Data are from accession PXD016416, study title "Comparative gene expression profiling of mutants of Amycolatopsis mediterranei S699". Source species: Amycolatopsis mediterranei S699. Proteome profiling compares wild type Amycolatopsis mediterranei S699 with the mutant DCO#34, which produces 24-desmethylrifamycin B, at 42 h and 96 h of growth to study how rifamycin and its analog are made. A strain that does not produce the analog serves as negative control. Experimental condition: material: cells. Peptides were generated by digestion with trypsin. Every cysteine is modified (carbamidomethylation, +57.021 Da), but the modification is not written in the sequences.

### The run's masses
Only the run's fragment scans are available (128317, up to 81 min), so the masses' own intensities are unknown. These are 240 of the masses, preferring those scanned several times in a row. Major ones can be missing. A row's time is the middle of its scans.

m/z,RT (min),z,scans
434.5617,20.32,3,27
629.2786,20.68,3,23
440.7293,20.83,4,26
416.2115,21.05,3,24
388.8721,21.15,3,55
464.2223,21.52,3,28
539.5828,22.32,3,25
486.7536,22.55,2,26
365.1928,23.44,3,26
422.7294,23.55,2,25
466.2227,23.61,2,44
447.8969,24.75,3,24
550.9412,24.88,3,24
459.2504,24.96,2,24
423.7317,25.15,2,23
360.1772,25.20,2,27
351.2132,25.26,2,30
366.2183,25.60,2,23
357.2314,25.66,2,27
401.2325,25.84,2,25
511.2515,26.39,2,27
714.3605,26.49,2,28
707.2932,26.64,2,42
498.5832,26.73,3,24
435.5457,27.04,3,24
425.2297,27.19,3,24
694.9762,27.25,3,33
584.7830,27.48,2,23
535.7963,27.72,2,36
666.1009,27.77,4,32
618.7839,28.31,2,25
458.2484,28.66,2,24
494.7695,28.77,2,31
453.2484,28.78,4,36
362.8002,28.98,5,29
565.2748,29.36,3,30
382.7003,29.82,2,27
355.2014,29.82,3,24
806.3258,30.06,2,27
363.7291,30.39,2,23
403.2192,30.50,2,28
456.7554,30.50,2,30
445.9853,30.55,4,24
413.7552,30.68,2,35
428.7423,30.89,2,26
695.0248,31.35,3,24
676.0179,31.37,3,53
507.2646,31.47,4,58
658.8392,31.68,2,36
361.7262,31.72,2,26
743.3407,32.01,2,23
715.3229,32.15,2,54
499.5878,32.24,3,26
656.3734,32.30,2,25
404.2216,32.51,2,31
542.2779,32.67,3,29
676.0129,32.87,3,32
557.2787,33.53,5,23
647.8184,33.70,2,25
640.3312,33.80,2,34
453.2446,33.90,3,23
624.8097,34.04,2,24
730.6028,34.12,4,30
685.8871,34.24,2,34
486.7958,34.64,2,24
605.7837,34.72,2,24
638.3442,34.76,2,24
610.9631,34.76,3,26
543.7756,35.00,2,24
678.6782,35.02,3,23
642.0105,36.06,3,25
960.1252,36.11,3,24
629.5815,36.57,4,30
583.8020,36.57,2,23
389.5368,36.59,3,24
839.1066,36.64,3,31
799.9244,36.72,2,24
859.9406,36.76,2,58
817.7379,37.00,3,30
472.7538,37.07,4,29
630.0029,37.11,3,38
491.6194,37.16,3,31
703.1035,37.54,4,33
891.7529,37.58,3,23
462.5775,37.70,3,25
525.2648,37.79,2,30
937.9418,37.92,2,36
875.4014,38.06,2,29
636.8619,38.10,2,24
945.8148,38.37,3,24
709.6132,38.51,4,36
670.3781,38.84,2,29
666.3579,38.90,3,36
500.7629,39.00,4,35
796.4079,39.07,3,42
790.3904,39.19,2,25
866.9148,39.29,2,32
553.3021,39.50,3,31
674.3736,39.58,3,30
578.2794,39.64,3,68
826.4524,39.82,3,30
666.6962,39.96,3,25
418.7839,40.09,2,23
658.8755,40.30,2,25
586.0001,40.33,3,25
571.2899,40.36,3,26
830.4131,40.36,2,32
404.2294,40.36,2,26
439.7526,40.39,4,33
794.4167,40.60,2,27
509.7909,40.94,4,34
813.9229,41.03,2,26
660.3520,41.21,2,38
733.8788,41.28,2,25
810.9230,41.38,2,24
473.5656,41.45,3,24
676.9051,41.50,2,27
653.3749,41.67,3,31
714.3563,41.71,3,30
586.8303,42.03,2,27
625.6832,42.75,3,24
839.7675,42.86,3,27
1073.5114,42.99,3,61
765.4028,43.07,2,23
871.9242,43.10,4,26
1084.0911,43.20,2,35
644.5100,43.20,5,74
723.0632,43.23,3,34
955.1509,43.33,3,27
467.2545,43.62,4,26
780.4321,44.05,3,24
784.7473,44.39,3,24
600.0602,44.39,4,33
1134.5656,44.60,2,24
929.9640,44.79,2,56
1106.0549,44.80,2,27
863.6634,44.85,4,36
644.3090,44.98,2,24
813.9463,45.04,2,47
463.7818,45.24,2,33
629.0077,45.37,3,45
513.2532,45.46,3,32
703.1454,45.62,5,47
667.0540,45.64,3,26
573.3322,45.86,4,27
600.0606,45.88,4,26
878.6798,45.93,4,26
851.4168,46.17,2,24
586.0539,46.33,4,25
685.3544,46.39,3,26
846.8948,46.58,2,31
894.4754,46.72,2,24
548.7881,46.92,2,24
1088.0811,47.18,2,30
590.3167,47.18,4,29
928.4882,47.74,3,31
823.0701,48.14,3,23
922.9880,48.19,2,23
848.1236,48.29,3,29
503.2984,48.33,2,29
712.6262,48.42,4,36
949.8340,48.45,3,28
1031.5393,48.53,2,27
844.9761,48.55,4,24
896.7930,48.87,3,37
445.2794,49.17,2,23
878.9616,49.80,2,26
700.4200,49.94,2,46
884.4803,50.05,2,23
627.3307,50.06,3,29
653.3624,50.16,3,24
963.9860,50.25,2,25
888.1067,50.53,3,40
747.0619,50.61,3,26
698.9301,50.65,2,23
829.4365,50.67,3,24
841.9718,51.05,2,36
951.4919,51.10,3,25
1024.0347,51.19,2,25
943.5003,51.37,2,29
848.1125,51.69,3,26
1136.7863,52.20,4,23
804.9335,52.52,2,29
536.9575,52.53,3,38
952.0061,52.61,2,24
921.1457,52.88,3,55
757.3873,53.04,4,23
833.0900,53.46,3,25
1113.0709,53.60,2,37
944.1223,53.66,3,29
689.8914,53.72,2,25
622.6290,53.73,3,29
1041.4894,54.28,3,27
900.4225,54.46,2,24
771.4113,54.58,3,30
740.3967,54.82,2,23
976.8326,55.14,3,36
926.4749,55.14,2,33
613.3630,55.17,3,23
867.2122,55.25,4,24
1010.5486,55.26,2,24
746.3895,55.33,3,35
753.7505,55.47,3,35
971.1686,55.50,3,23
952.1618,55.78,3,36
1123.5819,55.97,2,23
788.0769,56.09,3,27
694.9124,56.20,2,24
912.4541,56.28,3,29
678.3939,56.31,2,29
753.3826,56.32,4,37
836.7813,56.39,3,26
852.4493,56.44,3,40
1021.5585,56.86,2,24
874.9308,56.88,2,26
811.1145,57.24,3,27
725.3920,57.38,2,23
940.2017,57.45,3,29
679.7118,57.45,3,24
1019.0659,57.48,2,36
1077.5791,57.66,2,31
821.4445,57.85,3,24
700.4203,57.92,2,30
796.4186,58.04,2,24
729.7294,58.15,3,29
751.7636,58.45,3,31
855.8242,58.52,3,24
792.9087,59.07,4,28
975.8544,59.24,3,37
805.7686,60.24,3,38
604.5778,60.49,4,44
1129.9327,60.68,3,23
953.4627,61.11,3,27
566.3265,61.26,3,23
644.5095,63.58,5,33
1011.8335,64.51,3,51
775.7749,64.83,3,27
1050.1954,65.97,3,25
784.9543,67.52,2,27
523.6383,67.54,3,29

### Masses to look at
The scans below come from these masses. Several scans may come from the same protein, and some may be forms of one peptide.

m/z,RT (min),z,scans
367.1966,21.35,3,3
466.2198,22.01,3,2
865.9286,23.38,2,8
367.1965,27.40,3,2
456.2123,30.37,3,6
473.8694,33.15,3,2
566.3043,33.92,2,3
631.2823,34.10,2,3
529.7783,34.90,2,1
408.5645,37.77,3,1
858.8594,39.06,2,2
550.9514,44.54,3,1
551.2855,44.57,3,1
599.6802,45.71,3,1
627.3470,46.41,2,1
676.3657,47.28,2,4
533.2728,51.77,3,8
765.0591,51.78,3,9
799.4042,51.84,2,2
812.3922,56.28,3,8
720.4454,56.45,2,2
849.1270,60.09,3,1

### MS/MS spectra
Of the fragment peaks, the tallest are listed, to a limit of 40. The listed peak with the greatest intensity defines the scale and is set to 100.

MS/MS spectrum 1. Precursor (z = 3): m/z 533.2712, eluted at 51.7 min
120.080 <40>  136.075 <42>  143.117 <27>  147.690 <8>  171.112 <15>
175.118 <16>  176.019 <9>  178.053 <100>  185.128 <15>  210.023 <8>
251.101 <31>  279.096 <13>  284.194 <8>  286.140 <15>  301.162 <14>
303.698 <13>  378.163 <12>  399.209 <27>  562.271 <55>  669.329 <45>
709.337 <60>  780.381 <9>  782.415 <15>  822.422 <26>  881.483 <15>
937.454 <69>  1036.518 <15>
Top candidate: LGLDYVDIFYSHR
Posterior probability: 99%
Protein: Aldo/keto reductase (RAM_15250, A0A9R0NVT1)
Peak assignments: 120.080 imm. F; 136.075 imm. Y; 143.117 a2; 171.112 b2; 175.118 y1; 251.101 int. YS; 279.096 int. DY; 284.194 b3; 286.140 int. GLD; 378.163 int. DYV; 399.209 y3; 562.271 y4; 709.337 y5; 822.422 y6; 937.454 y7; 1036.518 b9

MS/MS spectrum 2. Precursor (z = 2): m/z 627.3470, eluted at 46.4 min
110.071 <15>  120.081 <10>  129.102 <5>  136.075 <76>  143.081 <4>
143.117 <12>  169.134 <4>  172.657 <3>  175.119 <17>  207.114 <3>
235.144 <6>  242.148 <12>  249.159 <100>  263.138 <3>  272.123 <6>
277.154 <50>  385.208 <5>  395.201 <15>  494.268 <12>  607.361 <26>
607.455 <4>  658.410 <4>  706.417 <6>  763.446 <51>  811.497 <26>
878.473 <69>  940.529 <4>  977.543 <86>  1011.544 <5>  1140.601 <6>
Top candidate: LYVDGVLVGYR
Posterior probability: 99%
Protein: ABC-type polar-amino-acid transporter (RAM_47220, A0A9R0UES1)
Peak assignments: 136.075 imm. Y; 175.119 y1; 235.144 int. YV-CO; 249.159 a2; 263.138 int. YV; 272.123 int. VDG; 277.154 b2; 385.208 int. DGVL; 395.201 y3; 494.268 y4; 607.361 y5; 706.417 y6; 763.446 y7; 878.473 y8; 977.543 y9; 1140.601 y10

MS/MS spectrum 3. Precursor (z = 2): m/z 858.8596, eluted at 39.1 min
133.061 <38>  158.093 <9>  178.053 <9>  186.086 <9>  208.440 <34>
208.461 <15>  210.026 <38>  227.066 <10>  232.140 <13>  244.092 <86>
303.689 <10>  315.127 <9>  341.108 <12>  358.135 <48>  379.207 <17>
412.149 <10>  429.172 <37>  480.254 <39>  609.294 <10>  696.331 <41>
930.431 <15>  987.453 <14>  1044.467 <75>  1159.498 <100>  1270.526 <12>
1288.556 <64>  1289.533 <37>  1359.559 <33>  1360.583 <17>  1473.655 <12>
Top candidate: DQNAEDGGAYSETFGR
Posterior probability: 99%
Protein: Sortase-like protein (RAM_00195, A0A9R0U4L8)
Peak assignments: 158.093 y1-NH3; 186.086 int. NA; 227.066 b2-NH3; 232.140 y2; 244.092 b2; 315.127 int. NAE; 341.108 b3-NH3; 358.135 b3; 379.207 y3; 412.149 b4-NH3; 429.172 b4; 480.254 y4; 609.294 y5; 696.331 y6; 930.431 y8; 987.453 y9; 1044.467 y10; 1159.498 y11; 1270.526 y12-H2O; 1288.556 y12; 1359.559 y13

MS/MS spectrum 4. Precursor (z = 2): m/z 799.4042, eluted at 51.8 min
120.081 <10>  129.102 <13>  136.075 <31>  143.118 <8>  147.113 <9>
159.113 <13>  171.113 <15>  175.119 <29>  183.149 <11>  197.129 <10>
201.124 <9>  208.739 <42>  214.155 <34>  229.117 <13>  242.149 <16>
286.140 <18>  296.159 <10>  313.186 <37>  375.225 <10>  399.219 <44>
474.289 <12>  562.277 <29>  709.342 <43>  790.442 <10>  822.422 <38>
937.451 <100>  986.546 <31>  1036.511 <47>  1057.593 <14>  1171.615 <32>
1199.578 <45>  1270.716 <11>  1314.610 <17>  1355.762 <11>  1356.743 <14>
Same neutral mass as scan 1, in a different charge state and at about the same time. The peaks in common include scan 1's b2, y1, y5, y6 and y7.
Top candidate: LGLDYVDIFYSHR
Posterior probability: 99%
Protein: Aldo/keto reductase (RAM_15250, A0A9R0NVT1)
Peak assignments: 120.081 imm. F; 136.075 imm. Y; 143.118 a2; 171.113 b2; 175.119 y1; 201.124 int. LD-CO; 229.117 int. LD; 286.140 int. GLD; 399.219 b4; 562.277 b5; 709.342 y5; 822.422 y6; 937.451 y7; 1036.511 y8; 1199.578 b10; 1314.610 y10
Another precursor seems to contribute: QIAINAGLEGGVVVEK (2+, m/z 798.95): 147.113 y1; 242.149 b2; 313.186 b3; 375.225 y3; 474.289 y4; 986.546 y10

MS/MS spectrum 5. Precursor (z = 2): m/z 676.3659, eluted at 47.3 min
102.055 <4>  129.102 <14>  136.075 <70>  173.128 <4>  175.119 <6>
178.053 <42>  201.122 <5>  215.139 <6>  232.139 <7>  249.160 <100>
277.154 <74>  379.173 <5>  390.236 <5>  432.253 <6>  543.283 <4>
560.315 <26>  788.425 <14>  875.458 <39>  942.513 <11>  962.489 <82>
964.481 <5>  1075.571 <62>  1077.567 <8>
Top candidate: YLLSSLDQSLGR
Posterior probability: 99%
Protein: Aldo/keto reductase (RAM_15250, A0A9R0NVT1)
Peak assignments: 136.075 imm. Y; 173.128 int. LS-CO; 175.119 y1; 201.122 int. LS; 232.139 y2; 249.160 a2; 277.154 b2; 390.236 b3; 432.253 y4; 543.283 y5-NH3; 560.315 y5; 788.425 y7; 875.458 y8; 962.489 y9; 1075.571 y10

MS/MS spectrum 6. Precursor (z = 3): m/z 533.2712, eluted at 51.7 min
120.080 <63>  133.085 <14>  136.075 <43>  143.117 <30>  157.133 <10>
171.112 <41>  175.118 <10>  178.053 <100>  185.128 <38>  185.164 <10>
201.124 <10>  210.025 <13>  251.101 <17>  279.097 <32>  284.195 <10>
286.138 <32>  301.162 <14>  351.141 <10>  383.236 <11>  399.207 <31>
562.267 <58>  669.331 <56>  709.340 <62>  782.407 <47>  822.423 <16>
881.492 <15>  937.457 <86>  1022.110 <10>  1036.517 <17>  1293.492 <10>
The same precursor as scan 1 and at about the same time. Shared peaks include that scan's b3, b9, y1, y3, y4, y5, y6 and y7.
Top candidate: LGLDYVDIFYSHR
Posterior probability: 99%
Protein: Aldo/keto reductase (RAM_15250, A0A9R0NVT1)
Peak assignments: 120.080 imm. F; 136.075 imm. Y; 143.117 a2; 171.112 b2; 175.118 y1; 251.101 int. YS; 279.097 int. DY; 284.195 b3; 286.138 int. GLD; 399.207 y3; 562.267 y4; 709.340 y5; 822.423 y6; 937.457 y7; 1036.517 b9

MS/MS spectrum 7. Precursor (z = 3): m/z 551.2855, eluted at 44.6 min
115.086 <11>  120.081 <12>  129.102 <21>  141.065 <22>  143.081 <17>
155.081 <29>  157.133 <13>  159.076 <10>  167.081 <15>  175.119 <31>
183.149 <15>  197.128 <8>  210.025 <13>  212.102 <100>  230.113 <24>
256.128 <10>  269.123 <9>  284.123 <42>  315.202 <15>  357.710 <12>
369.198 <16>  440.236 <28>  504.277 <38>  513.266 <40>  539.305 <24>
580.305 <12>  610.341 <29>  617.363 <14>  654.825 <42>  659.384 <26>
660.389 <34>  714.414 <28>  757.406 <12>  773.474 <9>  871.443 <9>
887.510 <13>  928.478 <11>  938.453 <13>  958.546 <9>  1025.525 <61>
Top candidate: GTALPGEPGNFAVAGHR via the M+1 peak
Posterior probability: 99%
Protein: Sortase-like protein (RAM_00195, A0A9R0U4L8)
Peak assignments: 120.081 imm. F; 141.065 b2-H2O; 155.081 int. PG; 159.076 b2; 175.119 y1; 212.102 b3-H2O; 230.113 b3; 269.123 int. PGN; 284.123 int. PGE; 369.198 y3; 440.236 y4; 513.266 y10++; 539.305 y5; 610.341 y6; 654.825 y13++; 757.406 y7; 928.478 y9; 1025.525 y10

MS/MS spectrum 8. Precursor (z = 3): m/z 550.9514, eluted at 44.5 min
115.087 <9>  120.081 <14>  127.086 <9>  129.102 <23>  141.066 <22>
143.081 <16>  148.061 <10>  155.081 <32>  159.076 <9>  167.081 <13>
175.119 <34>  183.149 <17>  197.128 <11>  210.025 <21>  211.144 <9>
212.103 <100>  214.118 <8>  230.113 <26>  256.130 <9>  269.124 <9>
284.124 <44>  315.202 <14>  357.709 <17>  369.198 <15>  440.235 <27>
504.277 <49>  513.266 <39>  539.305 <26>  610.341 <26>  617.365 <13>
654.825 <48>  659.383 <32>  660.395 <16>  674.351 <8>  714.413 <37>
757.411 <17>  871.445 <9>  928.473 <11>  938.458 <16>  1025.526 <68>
Top candidate: GTALPGEPGNFAVAGHR
Posterior probability: 99%
Protein: Sortase-like protein (RAM_00195, A0A9R0U4L8)
Peak assignments: 120.081 imm. F; 127.086 int. PG-CO; 141.066 b2-H2O; 155.081 int. PG; 159.076 b2; 175.119 y1; 183.149 int. LP-CO; 211.144 int. LP; 212.103 b3-H2O; 230.113 b3; 269.124 int. PGN; 284.124 int. PGE; 369.198 y3; 440.235 y4; 513.266 y10++; 539.305 y5; 610.341 y6; 654.825 y13++; 757.411 y7; 871.445 y8; 928.473 y9; 1025.526 y10
Another precursor seems to contribute: GTLEHTVAEPITVER (3+, m/z 551.29): 504.277 y4; 617.365 y5; 714.413 y6; 938.458 b9

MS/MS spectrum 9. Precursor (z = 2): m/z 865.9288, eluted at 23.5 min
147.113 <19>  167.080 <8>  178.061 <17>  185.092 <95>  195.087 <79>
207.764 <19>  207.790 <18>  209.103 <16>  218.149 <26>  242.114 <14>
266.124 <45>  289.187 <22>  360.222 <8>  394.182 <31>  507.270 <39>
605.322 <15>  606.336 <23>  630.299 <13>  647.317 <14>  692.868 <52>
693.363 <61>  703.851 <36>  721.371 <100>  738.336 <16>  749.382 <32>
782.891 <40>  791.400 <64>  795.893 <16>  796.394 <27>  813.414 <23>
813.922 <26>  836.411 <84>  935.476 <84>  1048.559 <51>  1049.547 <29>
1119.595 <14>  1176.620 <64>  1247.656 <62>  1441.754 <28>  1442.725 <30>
Top candidate: no peptide assigned

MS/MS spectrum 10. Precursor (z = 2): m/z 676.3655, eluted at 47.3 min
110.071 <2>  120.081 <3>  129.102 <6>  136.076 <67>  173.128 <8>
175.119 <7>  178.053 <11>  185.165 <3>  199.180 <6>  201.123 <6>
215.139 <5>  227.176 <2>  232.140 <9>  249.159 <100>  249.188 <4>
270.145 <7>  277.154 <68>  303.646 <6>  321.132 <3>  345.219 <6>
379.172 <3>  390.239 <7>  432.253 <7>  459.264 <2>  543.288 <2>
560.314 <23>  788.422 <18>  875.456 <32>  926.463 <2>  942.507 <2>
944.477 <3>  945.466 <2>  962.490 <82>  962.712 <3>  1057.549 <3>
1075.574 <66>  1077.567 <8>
The same precursor as scan 5 and at about the same time. The peaks in common include scan 5's y1, y2, y4, y5, y7, y8, y9 and y10.
Top candidate: YLLSSLDQSLGR
Posterior probability: 99%
Protein: Aldo/keto reductase (RAM_15250, A0A9R0NVT1)
Peak assignments: 136.076 imm. Y; 173.128 int. LS-CO; 175.119 y1; 199.180 int. LL-CO; 201.123 int. LS; 227.176 int. LL; 232.140 y2; 249.159 a2; 277.154 b2; 345.219 y3; 390.239 b3; 432.253 y4; 459.264 b4-H2O; 543.288 y5-NH3; 560.314 y5; 788.422 y7; 875.456 y8; 944.477 y9-H2O; 945.466 y9-NH3; 962.490 y9; 1057.549 y10-H2O; 1075.574 y10

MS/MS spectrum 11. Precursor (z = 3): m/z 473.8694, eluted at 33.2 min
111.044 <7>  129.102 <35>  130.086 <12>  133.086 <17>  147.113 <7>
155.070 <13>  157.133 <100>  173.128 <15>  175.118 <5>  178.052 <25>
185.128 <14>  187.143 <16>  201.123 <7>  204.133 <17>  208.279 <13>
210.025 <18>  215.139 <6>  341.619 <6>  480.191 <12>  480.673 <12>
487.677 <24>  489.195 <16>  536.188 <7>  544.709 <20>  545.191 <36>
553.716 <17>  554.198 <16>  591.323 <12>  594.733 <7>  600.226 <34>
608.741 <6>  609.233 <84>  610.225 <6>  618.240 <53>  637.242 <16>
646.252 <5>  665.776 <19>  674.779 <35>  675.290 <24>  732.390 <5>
Top candidate: no confident match

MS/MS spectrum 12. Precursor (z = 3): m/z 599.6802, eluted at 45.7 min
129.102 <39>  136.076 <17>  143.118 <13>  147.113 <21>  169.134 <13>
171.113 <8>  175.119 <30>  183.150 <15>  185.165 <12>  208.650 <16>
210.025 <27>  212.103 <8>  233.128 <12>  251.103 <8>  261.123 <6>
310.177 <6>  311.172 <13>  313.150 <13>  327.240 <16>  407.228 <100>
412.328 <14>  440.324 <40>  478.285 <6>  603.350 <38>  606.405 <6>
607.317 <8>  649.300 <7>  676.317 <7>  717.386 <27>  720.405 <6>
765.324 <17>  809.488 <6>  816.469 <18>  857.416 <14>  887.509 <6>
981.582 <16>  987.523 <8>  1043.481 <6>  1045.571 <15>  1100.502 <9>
Top candidate: KVVLPSQGTAVNPVPYK
Posterior probability: 99%
Protein: Sortase-like protein (RAM_00195, A0A9R0U4L8)
Peak assignments: 129.102 y1-H2O; 136.076 imm. Y; 143.118 int. AV-CO; 147.113 y1; 171.113 int. AV; 212.103 int. NP; 233.128 int. PY-CO; 261.123 int. PY; 310.177 y2; 311.172 int. VNP; 313.150 int. PSQ; 327.240 b3; 407.228 y3; 412.328 a4; 440.324 b4; 603.350 y5; 606.405 b6-H2O; 717.386 y6; 809.488 b8; 816.469 y7; 887.509 y8; 981.582 b10; 1045.571 y10

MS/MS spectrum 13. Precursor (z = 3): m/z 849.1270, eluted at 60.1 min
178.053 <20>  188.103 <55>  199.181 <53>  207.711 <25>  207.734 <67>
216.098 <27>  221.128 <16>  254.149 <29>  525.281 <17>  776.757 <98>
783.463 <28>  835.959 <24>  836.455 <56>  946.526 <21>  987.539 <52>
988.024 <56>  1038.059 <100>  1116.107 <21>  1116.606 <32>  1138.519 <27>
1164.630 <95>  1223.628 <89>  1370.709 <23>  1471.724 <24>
Top candidate: not identified

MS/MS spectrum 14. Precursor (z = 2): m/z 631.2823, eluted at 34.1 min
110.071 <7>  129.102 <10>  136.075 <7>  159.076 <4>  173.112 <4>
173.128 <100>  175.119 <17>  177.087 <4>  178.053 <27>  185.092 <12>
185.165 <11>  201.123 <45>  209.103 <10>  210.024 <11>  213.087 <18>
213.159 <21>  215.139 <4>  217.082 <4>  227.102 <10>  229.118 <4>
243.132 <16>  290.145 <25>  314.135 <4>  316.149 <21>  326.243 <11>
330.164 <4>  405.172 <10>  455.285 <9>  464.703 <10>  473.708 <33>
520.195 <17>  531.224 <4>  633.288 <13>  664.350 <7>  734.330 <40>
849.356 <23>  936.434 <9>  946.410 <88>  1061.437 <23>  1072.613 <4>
Top candidate: SLDPDTLDDDR
Posterior probability: 99%
Protein: Aldo/keto reductase (RAM_15250, A0A9R0NVT1)
Peak assignments: 173.128 a2; 175.119 y1; 185.092 int. DP-CO; 201.123 b2; 213.087 int. DP; 215.139 int. TL; 217.082 int. DT; 229.118 int. LD; 290.145 y2; 314.135 int. PDT; 316.149 b3; 330.164 int. DTL; 405.172 y3; 464.703 y8-H2O++; 473.708 y8++; 520.195 y4; 531.224 y9++; 633.288 y5; 734.330 y6; 849.356 y7; 946.410 y8; 1061.437 y9

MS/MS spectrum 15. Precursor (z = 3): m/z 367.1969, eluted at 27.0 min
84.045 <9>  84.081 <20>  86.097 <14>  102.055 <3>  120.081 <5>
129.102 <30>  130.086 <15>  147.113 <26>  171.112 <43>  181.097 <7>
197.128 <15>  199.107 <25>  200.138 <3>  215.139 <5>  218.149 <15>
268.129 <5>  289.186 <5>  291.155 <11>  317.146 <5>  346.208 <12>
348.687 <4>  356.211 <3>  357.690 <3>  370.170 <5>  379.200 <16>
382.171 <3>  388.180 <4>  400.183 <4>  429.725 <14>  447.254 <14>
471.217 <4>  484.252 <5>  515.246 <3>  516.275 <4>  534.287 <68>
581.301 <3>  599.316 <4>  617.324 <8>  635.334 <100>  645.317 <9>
Top candidate: none found

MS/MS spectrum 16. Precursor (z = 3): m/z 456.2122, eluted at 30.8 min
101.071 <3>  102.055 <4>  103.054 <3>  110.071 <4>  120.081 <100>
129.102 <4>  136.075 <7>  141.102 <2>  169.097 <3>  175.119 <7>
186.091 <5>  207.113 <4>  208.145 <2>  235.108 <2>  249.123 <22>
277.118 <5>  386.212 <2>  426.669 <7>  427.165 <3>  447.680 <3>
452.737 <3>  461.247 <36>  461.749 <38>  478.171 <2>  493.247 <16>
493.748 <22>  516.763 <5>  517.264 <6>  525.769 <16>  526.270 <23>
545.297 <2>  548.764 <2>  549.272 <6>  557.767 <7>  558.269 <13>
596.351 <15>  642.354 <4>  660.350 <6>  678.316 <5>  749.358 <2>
Top candidate: unassigned

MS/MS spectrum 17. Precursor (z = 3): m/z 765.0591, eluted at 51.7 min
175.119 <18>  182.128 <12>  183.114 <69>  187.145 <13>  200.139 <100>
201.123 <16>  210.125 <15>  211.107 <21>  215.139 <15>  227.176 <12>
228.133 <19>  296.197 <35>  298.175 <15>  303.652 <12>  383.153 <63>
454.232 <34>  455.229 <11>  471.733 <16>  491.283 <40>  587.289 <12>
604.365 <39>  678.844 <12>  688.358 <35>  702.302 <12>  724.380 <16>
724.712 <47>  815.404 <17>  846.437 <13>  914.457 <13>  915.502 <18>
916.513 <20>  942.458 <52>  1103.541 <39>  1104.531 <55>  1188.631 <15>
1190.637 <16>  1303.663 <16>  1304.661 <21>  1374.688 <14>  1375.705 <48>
Top candidate: no confident match

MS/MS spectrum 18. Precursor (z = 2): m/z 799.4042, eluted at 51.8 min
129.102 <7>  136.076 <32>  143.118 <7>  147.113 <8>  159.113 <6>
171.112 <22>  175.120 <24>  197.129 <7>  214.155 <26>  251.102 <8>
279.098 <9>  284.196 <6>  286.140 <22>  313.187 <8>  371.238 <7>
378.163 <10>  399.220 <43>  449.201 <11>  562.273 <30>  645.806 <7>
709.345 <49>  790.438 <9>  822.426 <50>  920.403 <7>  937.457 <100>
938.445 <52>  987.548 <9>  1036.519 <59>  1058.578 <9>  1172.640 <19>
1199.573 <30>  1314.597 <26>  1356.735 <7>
The same precursor as scan 4 and at about the same time. The peaks in common include scan 4's b2, b4, y1, y5, y6, y7 and y10.
Top candidate: LGLDYVDIFYSHR
Posterior probability: 99%
Protein: Aldo/keto reductase (RAM_15250, A0A9R0NVT1)
Peak assignments: 136.076 imm. Y; 143.118 a2; 171.112 b2; 175.120 y1; 251.102 int. YS; 279.098 int. DY; 284.196 b3; 286.140 int. GLD; 378.163 int. DYV; 399.220 b4; 449.201 int. GLDY; 562.273 y4; 709.345 y5; 822.426 y6; 937.457 y7; 1036.519 b9; 1199.573 y9; 1314.597 y10

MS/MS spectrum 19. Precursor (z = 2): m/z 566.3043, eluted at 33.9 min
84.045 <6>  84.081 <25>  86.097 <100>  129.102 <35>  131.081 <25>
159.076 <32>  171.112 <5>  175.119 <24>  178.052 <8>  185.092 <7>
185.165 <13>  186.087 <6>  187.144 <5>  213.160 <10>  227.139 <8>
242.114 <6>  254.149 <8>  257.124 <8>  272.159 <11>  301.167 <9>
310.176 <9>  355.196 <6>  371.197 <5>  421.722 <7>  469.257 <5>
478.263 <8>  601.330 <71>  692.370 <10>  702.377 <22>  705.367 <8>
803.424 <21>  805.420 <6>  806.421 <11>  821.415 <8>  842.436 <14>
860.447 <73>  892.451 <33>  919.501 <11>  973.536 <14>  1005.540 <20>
Top candidate: SALGTTPLTDR
Posterior probability: 99%
Protein: Sugar ABC transporter ATPase (RAM_05505, A0A9R0NS32)
Peak assignments: 86.097 imm. L/I; 131.081 a2; 159.076 b2; 171.112 int. LG; 175.119 y1; 254.149 b3-H2O; 272.159 b3; 301.167 y5++; 421.722 y8-H2O++; 478.263 y9-H2O++; 601.330 y5; 702.377 y6; 803.424 y7; 842.436 y8-H2O; 860.447 y8; 973.536 y9

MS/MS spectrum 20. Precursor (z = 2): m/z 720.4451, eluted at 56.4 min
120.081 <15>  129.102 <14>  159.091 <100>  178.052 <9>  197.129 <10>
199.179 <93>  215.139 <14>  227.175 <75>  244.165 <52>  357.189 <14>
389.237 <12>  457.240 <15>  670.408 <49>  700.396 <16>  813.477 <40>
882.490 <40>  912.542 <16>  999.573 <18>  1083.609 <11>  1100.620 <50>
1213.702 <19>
Top candidate: LIITSVLTQQVPK
Posterior probability: 99%
Protein: Sortase-like protein (RAM_00195, A0A9R0U4L8)
Peak assignments: 129.102 y1-H2O; 199.179 a2; 215.139 int. IT; 227.175 b2; 244.165 y2; 457.240 int. TQQV; 700.396 y6; 813.477 y7; 912.542 y8; 999.573 y9; 1083.609 y10-NH3; 1100.620 y10; 1213.702 y11
Another precursor seems to contribute: GLWAEPDPALLEK (2+, m/z 719.88): 357.189 b3; 389.237 y3; 670.408 y6; 882.490 y8

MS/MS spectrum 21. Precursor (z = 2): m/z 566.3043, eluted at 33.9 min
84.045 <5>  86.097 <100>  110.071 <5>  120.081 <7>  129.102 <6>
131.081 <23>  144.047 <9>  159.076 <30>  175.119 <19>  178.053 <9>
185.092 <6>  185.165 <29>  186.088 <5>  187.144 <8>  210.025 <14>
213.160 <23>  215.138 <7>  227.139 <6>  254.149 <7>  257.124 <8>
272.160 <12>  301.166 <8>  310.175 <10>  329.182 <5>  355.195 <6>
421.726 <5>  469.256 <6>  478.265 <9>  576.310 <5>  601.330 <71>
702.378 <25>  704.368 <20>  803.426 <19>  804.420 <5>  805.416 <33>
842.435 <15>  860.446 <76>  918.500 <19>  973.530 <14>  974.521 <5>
Same precursor as scan 19 and at about the same time. The peaks in common include scan 19's b3, y1, y5, y5++, y6, y7, y8 and y9.
Top candidate: SALGTTPLTDR
Posterior probability: 99%
Protein: Sugar ABC transporter ATPase (RAM_05505, A0A9R0NS32)
Peak assignments: 86.097 imm. L/I; 131.081 a2; 159.076 b2; 175.119 y1; 187.144 int. LT-CO; 215.138 int. LT; 254.149 b3-H2O; 272.160 b3; 301.166 y5++; 329.182 b4; 421.726 y8-H2O++; 478.265 y9-H2O++; 601.330 y5; 702.378 y6; 803.426 y7; 842.435 y8-H2O; 860.446 y8; 973.530 y9

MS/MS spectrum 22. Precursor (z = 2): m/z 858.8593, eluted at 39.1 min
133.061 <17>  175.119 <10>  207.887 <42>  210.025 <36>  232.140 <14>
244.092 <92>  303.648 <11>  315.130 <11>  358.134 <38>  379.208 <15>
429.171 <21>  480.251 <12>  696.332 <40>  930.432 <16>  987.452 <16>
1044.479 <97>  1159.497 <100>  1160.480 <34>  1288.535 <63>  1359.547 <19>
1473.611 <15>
The same precursor as scan 3 and at about the same time. The peaks in common include that scan's y3, y4, y6, y8, y9, y10, y11 and y12.
Top candidate: DQNAEDGGAYSETFGR
Posterior probability: 99%
Protein: Sortase-like protein (RAM_00195, A0A9R0U4L8)
Peak assignments: 175.119 y1; 232.140 y2; 244.092 b2; 315.130 int. NAE; 358.134 b3; 379.208 y3; 429.171 b4; 480.251 y4; 696.332 y6; 930.432 y8; 987.452 y9; 1044.479 y10; 1159.497 y11; 1288.535 y12; 1473.611 y14

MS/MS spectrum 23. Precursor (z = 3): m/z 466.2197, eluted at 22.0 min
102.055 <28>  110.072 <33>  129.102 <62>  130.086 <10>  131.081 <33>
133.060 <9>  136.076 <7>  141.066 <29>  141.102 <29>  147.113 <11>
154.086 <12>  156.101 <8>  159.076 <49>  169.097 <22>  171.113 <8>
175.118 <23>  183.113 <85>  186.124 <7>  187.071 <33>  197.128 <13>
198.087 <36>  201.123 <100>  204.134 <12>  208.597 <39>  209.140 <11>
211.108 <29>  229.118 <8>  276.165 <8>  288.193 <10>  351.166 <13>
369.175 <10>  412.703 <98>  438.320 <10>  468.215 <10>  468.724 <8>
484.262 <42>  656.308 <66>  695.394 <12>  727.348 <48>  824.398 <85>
Top candidate: EVGTGEPAGDAHTR
Posterior probability: 99%
Protein: Multidrug ABC transporter ATPase (RAM_30410, A0A9R0P1R0)
Peak assignments: 102.055 a1; 110.072 imm. H; 131.081 int. GT-CO; 141.066 int. GT-H2O; 141.102 int. PA-CO; 159.076 int. GT; 169.097 int. PA; 175.118 y1; 187.071 int. GE; 201.123 a2; 211.108 b2-H2O; 229.118 b2; 276.165 y2; 369.175 b4-H2O; 412.703 y8++; 468.215 y9-H2O++; 484.262 y4; 656.308 y6; 727.348 y7; 824.398 y8

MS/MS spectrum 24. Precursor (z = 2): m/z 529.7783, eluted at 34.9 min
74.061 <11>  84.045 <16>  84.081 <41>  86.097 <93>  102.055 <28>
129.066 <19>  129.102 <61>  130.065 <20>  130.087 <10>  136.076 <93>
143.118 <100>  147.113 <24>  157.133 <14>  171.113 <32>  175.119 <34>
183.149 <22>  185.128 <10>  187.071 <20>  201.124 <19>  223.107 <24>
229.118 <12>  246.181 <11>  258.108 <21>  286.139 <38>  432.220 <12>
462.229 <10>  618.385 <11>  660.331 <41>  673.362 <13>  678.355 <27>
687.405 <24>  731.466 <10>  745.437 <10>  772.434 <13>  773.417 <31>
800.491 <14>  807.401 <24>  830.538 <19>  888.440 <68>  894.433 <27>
Top candidate: GIDLEVQER
Posterior probability: 99%
Protein: ABC-type polar-amino-acid transporter (RAM_47220, A0A9R0UES1)
Peak assignments: 84.045 imm. E-H2O; 86.097 imm. L/I; 102.055 imm. E; 143.118 a2; 171.113 b2; 175.119 y1; 286.139 b3; 432.220 y3; 660.331 y5; 773.417 y6; 888.440 y7

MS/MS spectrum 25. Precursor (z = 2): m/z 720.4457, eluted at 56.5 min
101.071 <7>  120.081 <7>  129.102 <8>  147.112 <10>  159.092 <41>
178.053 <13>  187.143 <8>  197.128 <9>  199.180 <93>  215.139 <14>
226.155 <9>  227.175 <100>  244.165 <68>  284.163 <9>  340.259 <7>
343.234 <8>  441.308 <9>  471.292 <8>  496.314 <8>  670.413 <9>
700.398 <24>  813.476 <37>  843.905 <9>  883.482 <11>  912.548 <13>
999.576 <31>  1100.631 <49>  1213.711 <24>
The same precursor as scan 20 and at about the same time. Recurring here: that scan's b2, y2, y6, y7, y8, y9, y10 and y11.
Top candidate: LIITSVLTQQVPK
Posterior probability: 99%
Protein: Sortase-like protein (RAM_00195, A0A9R0U4L8)
Peak assignments: 101.071 imm. Q; 129.102 y1-H2O; 147.112 y1; 187.143 int. IT-CO; 197.128 int. VP; 199.180 a2; 215.139 int. IT; 226.155 y2-H2O; 227.175 b2; 244.165 y2; 340.259 b3; 343.234 y3; 441.308 b4; 471.292 y4; 700.398 y6; 813.476 y7; 912.548 y8; 999.576 y9; 1100.631 y10; 1213.711 y11

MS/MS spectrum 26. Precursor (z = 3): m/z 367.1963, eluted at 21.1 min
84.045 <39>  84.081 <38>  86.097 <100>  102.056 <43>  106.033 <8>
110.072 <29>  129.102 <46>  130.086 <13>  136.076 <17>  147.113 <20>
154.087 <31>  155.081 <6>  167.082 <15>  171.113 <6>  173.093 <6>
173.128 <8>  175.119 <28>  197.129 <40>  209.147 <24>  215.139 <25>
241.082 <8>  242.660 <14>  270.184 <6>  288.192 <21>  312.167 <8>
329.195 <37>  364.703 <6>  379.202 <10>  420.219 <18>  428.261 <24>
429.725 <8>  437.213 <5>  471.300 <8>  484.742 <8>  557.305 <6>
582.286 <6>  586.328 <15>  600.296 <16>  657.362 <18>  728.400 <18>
Top candidate: LEEAADRPAK
Posterior probability: 95%
Protein: Multidrug ABC transporter ATPase (RAM_30410, A0A9R0P1R0)
Peak assignments: 84.045 imm. E-H2O; 84.081 imm. K-NH3; 86.097 imm. L/I; 102.056 imm. E; 129.102 y1-H2O; 130.086 y1-NH3; 147.113 y1; 215.139 a2; 364.703 y7++; 420.219 y8-H2O++; 471.300 y4; 484.742 y9-H2O++; 586.328 y5; 657.362 y6; 728.400 y7

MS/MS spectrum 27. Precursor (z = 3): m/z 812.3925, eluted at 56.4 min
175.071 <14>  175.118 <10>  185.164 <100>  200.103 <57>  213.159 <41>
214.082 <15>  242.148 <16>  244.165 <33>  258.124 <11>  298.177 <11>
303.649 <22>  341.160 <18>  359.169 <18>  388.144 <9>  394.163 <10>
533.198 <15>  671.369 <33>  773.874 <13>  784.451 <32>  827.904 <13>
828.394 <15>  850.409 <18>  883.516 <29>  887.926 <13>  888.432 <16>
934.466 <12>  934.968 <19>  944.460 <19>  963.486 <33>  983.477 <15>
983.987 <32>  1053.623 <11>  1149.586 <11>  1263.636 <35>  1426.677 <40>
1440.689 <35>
Top candidate: unassigned

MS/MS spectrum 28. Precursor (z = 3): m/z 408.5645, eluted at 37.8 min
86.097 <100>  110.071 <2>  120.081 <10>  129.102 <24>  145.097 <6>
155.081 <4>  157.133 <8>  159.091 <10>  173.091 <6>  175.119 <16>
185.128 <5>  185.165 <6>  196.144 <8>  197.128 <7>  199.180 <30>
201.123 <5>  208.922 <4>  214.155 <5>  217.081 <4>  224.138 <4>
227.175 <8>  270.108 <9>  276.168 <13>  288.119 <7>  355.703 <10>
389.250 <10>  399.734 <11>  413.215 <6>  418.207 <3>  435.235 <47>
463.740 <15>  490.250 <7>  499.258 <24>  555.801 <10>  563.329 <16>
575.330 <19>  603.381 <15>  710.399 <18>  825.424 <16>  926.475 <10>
Top candidate: LLATDFKPYR
Posterior probability: 99%
Protein: Aldo/keto reductase (RAM_15250, A0A9R0NVT1)
Peak assignments: 86.097 imm. L/I; 120.081 imm. F; 145.097 int. AT-CO; 155.081 int. AT-H2O; 157.133 int. LA-CO; 173.091 int. AT; 175.119 y1; 185.128 int. LA; 199.180 a2; 217.081 int. TD; 227.175 b2; 270.108 int. ATD-H2O; 276.168 int. FK; 288.119 int. ATD; 355.703 y5++; 413.215 y6++; 418.207 y3-NH3; 435.235 y3; 463.740 y7++; 490.250 y8-H2O++; 499.258 y8++; 555.801 y9++; 563.329 y4; 710.399 y5; 825.424 y6; 926.475 y7

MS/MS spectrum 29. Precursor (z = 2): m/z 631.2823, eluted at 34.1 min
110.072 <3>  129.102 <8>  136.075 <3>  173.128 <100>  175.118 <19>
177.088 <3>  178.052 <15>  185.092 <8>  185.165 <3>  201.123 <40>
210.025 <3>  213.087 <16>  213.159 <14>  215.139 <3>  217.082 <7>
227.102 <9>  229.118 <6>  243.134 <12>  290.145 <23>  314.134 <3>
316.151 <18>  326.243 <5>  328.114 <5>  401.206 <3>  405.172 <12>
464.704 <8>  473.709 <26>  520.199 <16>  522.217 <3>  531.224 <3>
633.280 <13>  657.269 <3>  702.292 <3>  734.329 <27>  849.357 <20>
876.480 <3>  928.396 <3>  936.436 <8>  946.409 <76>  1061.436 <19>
The same precursor as scan 14 and at about the same time. Recurring here: scan 14's y4, y5, y6, y7, y8, y8++, y9 and y9++.
Top candidate: SLDPDTLDDDR
Posterior probability: 99%
Protein: Aldo/keto reductase (RAM_15250, A0A9R0NVT1)
Peak assignments: 173.128 a2; 175.118 y1; 185.092 int. DP-CO; 201.123 b2; 213.087 int. DP; 215.139 int. TL; 217.082 int. DT; 229.118 int. LD; 290.145 y2; 314.134 int. PDT; 316.151 b3; 328.114 int. DPD; 405.172 y3; 464.704 y8-H2O++; 473.709 y8++; 520.199 y4; 522.217 y9-H2O++; 531.224 y9++; 633.280 y5; 657.269 int. PDTLDD; 734.329 y6; 849.357 y7; 928.396 y8-H2O; 946.409 y8; 1061.436 y9

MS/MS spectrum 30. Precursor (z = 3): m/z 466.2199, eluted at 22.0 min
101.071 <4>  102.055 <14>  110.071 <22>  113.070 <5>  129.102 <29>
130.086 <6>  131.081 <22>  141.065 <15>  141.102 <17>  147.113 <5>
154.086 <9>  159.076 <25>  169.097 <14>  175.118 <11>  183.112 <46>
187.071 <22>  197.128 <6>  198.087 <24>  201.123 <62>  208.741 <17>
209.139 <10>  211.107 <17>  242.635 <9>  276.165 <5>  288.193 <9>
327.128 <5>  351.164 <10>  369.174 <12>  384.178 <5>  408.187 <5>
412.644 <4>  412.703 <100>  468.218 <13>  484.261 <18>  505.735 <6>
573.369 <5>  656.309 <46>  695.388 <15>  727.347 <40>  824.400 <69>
The same precursor as scan 23 and at about the same time. The peaks in common include scan 23's y1, y2, y4, y6, y7, y8 and y8++.
Top candidate: EVGTGEPAGDAHTR
Posterior probability: 99%
Protein: Multidrug ABC transporter ATPase (RAM_30410, A0A9R0P1R0)
Peak assignments: 102.055 a1; 110.071 imm. H; 131.081 int. GT-CO; 141.065 int. GT-H2O; 141.102 int. PA-CO; 159.076 int. GT; 169.097 int. PA; 175.118 y1; 187.071 int. GE; 201.123 a2; 211.107 b2-H2O; 242.635 y4++; 276.165 y2; 369.174 b4-H2O; 412.703 y8++; 468.218 y9-H2O++; 484.261 y4; 505.735 y10++; 656.309 y6; 727.347 y7; 824.400 y8

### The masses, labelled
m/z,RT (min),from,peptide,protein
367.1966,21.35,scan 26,LEEAADRPAK,Multidrug ABC transporter ATPase (A0A9R0P1R0)
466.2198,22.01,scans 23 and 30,EVGTGEPAGDAHTR,Multidrug ABC transporter ATPase (A0A9R0P1R0)
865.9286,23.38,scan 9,unknown,-
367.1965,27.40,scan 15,unknown,-
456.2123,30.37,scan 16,unknown,-
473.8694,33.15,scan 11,unknown,-
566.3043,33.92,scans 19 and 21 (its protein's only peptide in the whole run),SALGTTPLTDR,Sugar ABC transporter ATPase (A0A9R0NS32) (rests on one peptide)
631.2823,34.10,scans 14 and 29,SLDPDTLDDDR,Aldo/keto reductase (A0A9R0NVT1)
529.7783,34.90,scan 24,GIDLEVQER,ABC-type polar-amino-acid transporter (A0A9R0UES1)
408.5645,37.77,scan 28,LLATDFKPYR,Aldo/keto reductase (A0A9R0NVT1)
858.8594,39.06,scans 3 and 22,DQNAEDGGAYSETFGR,Sortase-like protein (A0A9R0U4L8)
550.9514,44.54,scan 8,GTALPGEPGNFAVAGHR,Sortase-like protein (A0A9R0U4L8)
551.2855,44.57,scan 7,GTALPGEPGNFAVAGHR via the M+1 peak,Sortase-like protein (A0A9R0U4L8)
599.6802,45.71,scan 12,KVVLPSQGTAVNPVPYK,Sortase-like protein (A0A9R0U4L8)
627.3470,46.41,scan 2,LYVDGVLVGYR,ABC-type polar-amino-acid transporter (A0A9R0UES1)
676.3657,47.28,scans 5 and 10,YLLSSLDQSLGR,Aldo/keto reductase (A0A9R0NVT1)
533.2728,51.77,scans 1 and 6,LGLDYVDIFYSHR,Aldo/keto reductase (A0A9R0NVT1)
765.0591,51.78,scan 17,unknown,-
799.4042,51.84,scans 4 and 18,LGLDYVDIFYSHR,Aldo/keto reductase (A0A9R0NVT1)
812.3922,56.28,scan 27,unknown,-
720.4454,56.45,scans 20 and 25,LIITSVLTQQVPK,Sortase-like protein (A0A9R0U4L8)
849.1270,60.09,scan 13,unknown,-

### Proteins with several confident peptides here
- Scans 1, 4, 5, 6, 10, 14, 18, 28 and 29: 4 peptides of Aldo/keto reductase (RAM_15250, A0A9R0NVT1). These scans cover residues 80-89, 115-139 and 249-259 of its 342 residues.
- Scans 2 and 24: 2 peptides of ABC-type polar-amino-acid transporter (RAM_47220, A0A9R0UES1). These scans cover residues 22-30 and 61-71 of its 257 residues.
- Scans 3, 7, 8, 12, 20, 22 and 25: 4 peptides of Sortase-like protein (RAM_00195, A0A9R0U4L8). These scans cover residues 187-203, 263-295 and 324-336 of its 352 residues.
- Scans 23, 26 and 30: 2 peptides of Multidrug ABC transporter ATPase (RAM_30410, A0A9R0P1R0). These scans cover residues 130-139 and 255-268 of its 325 residues.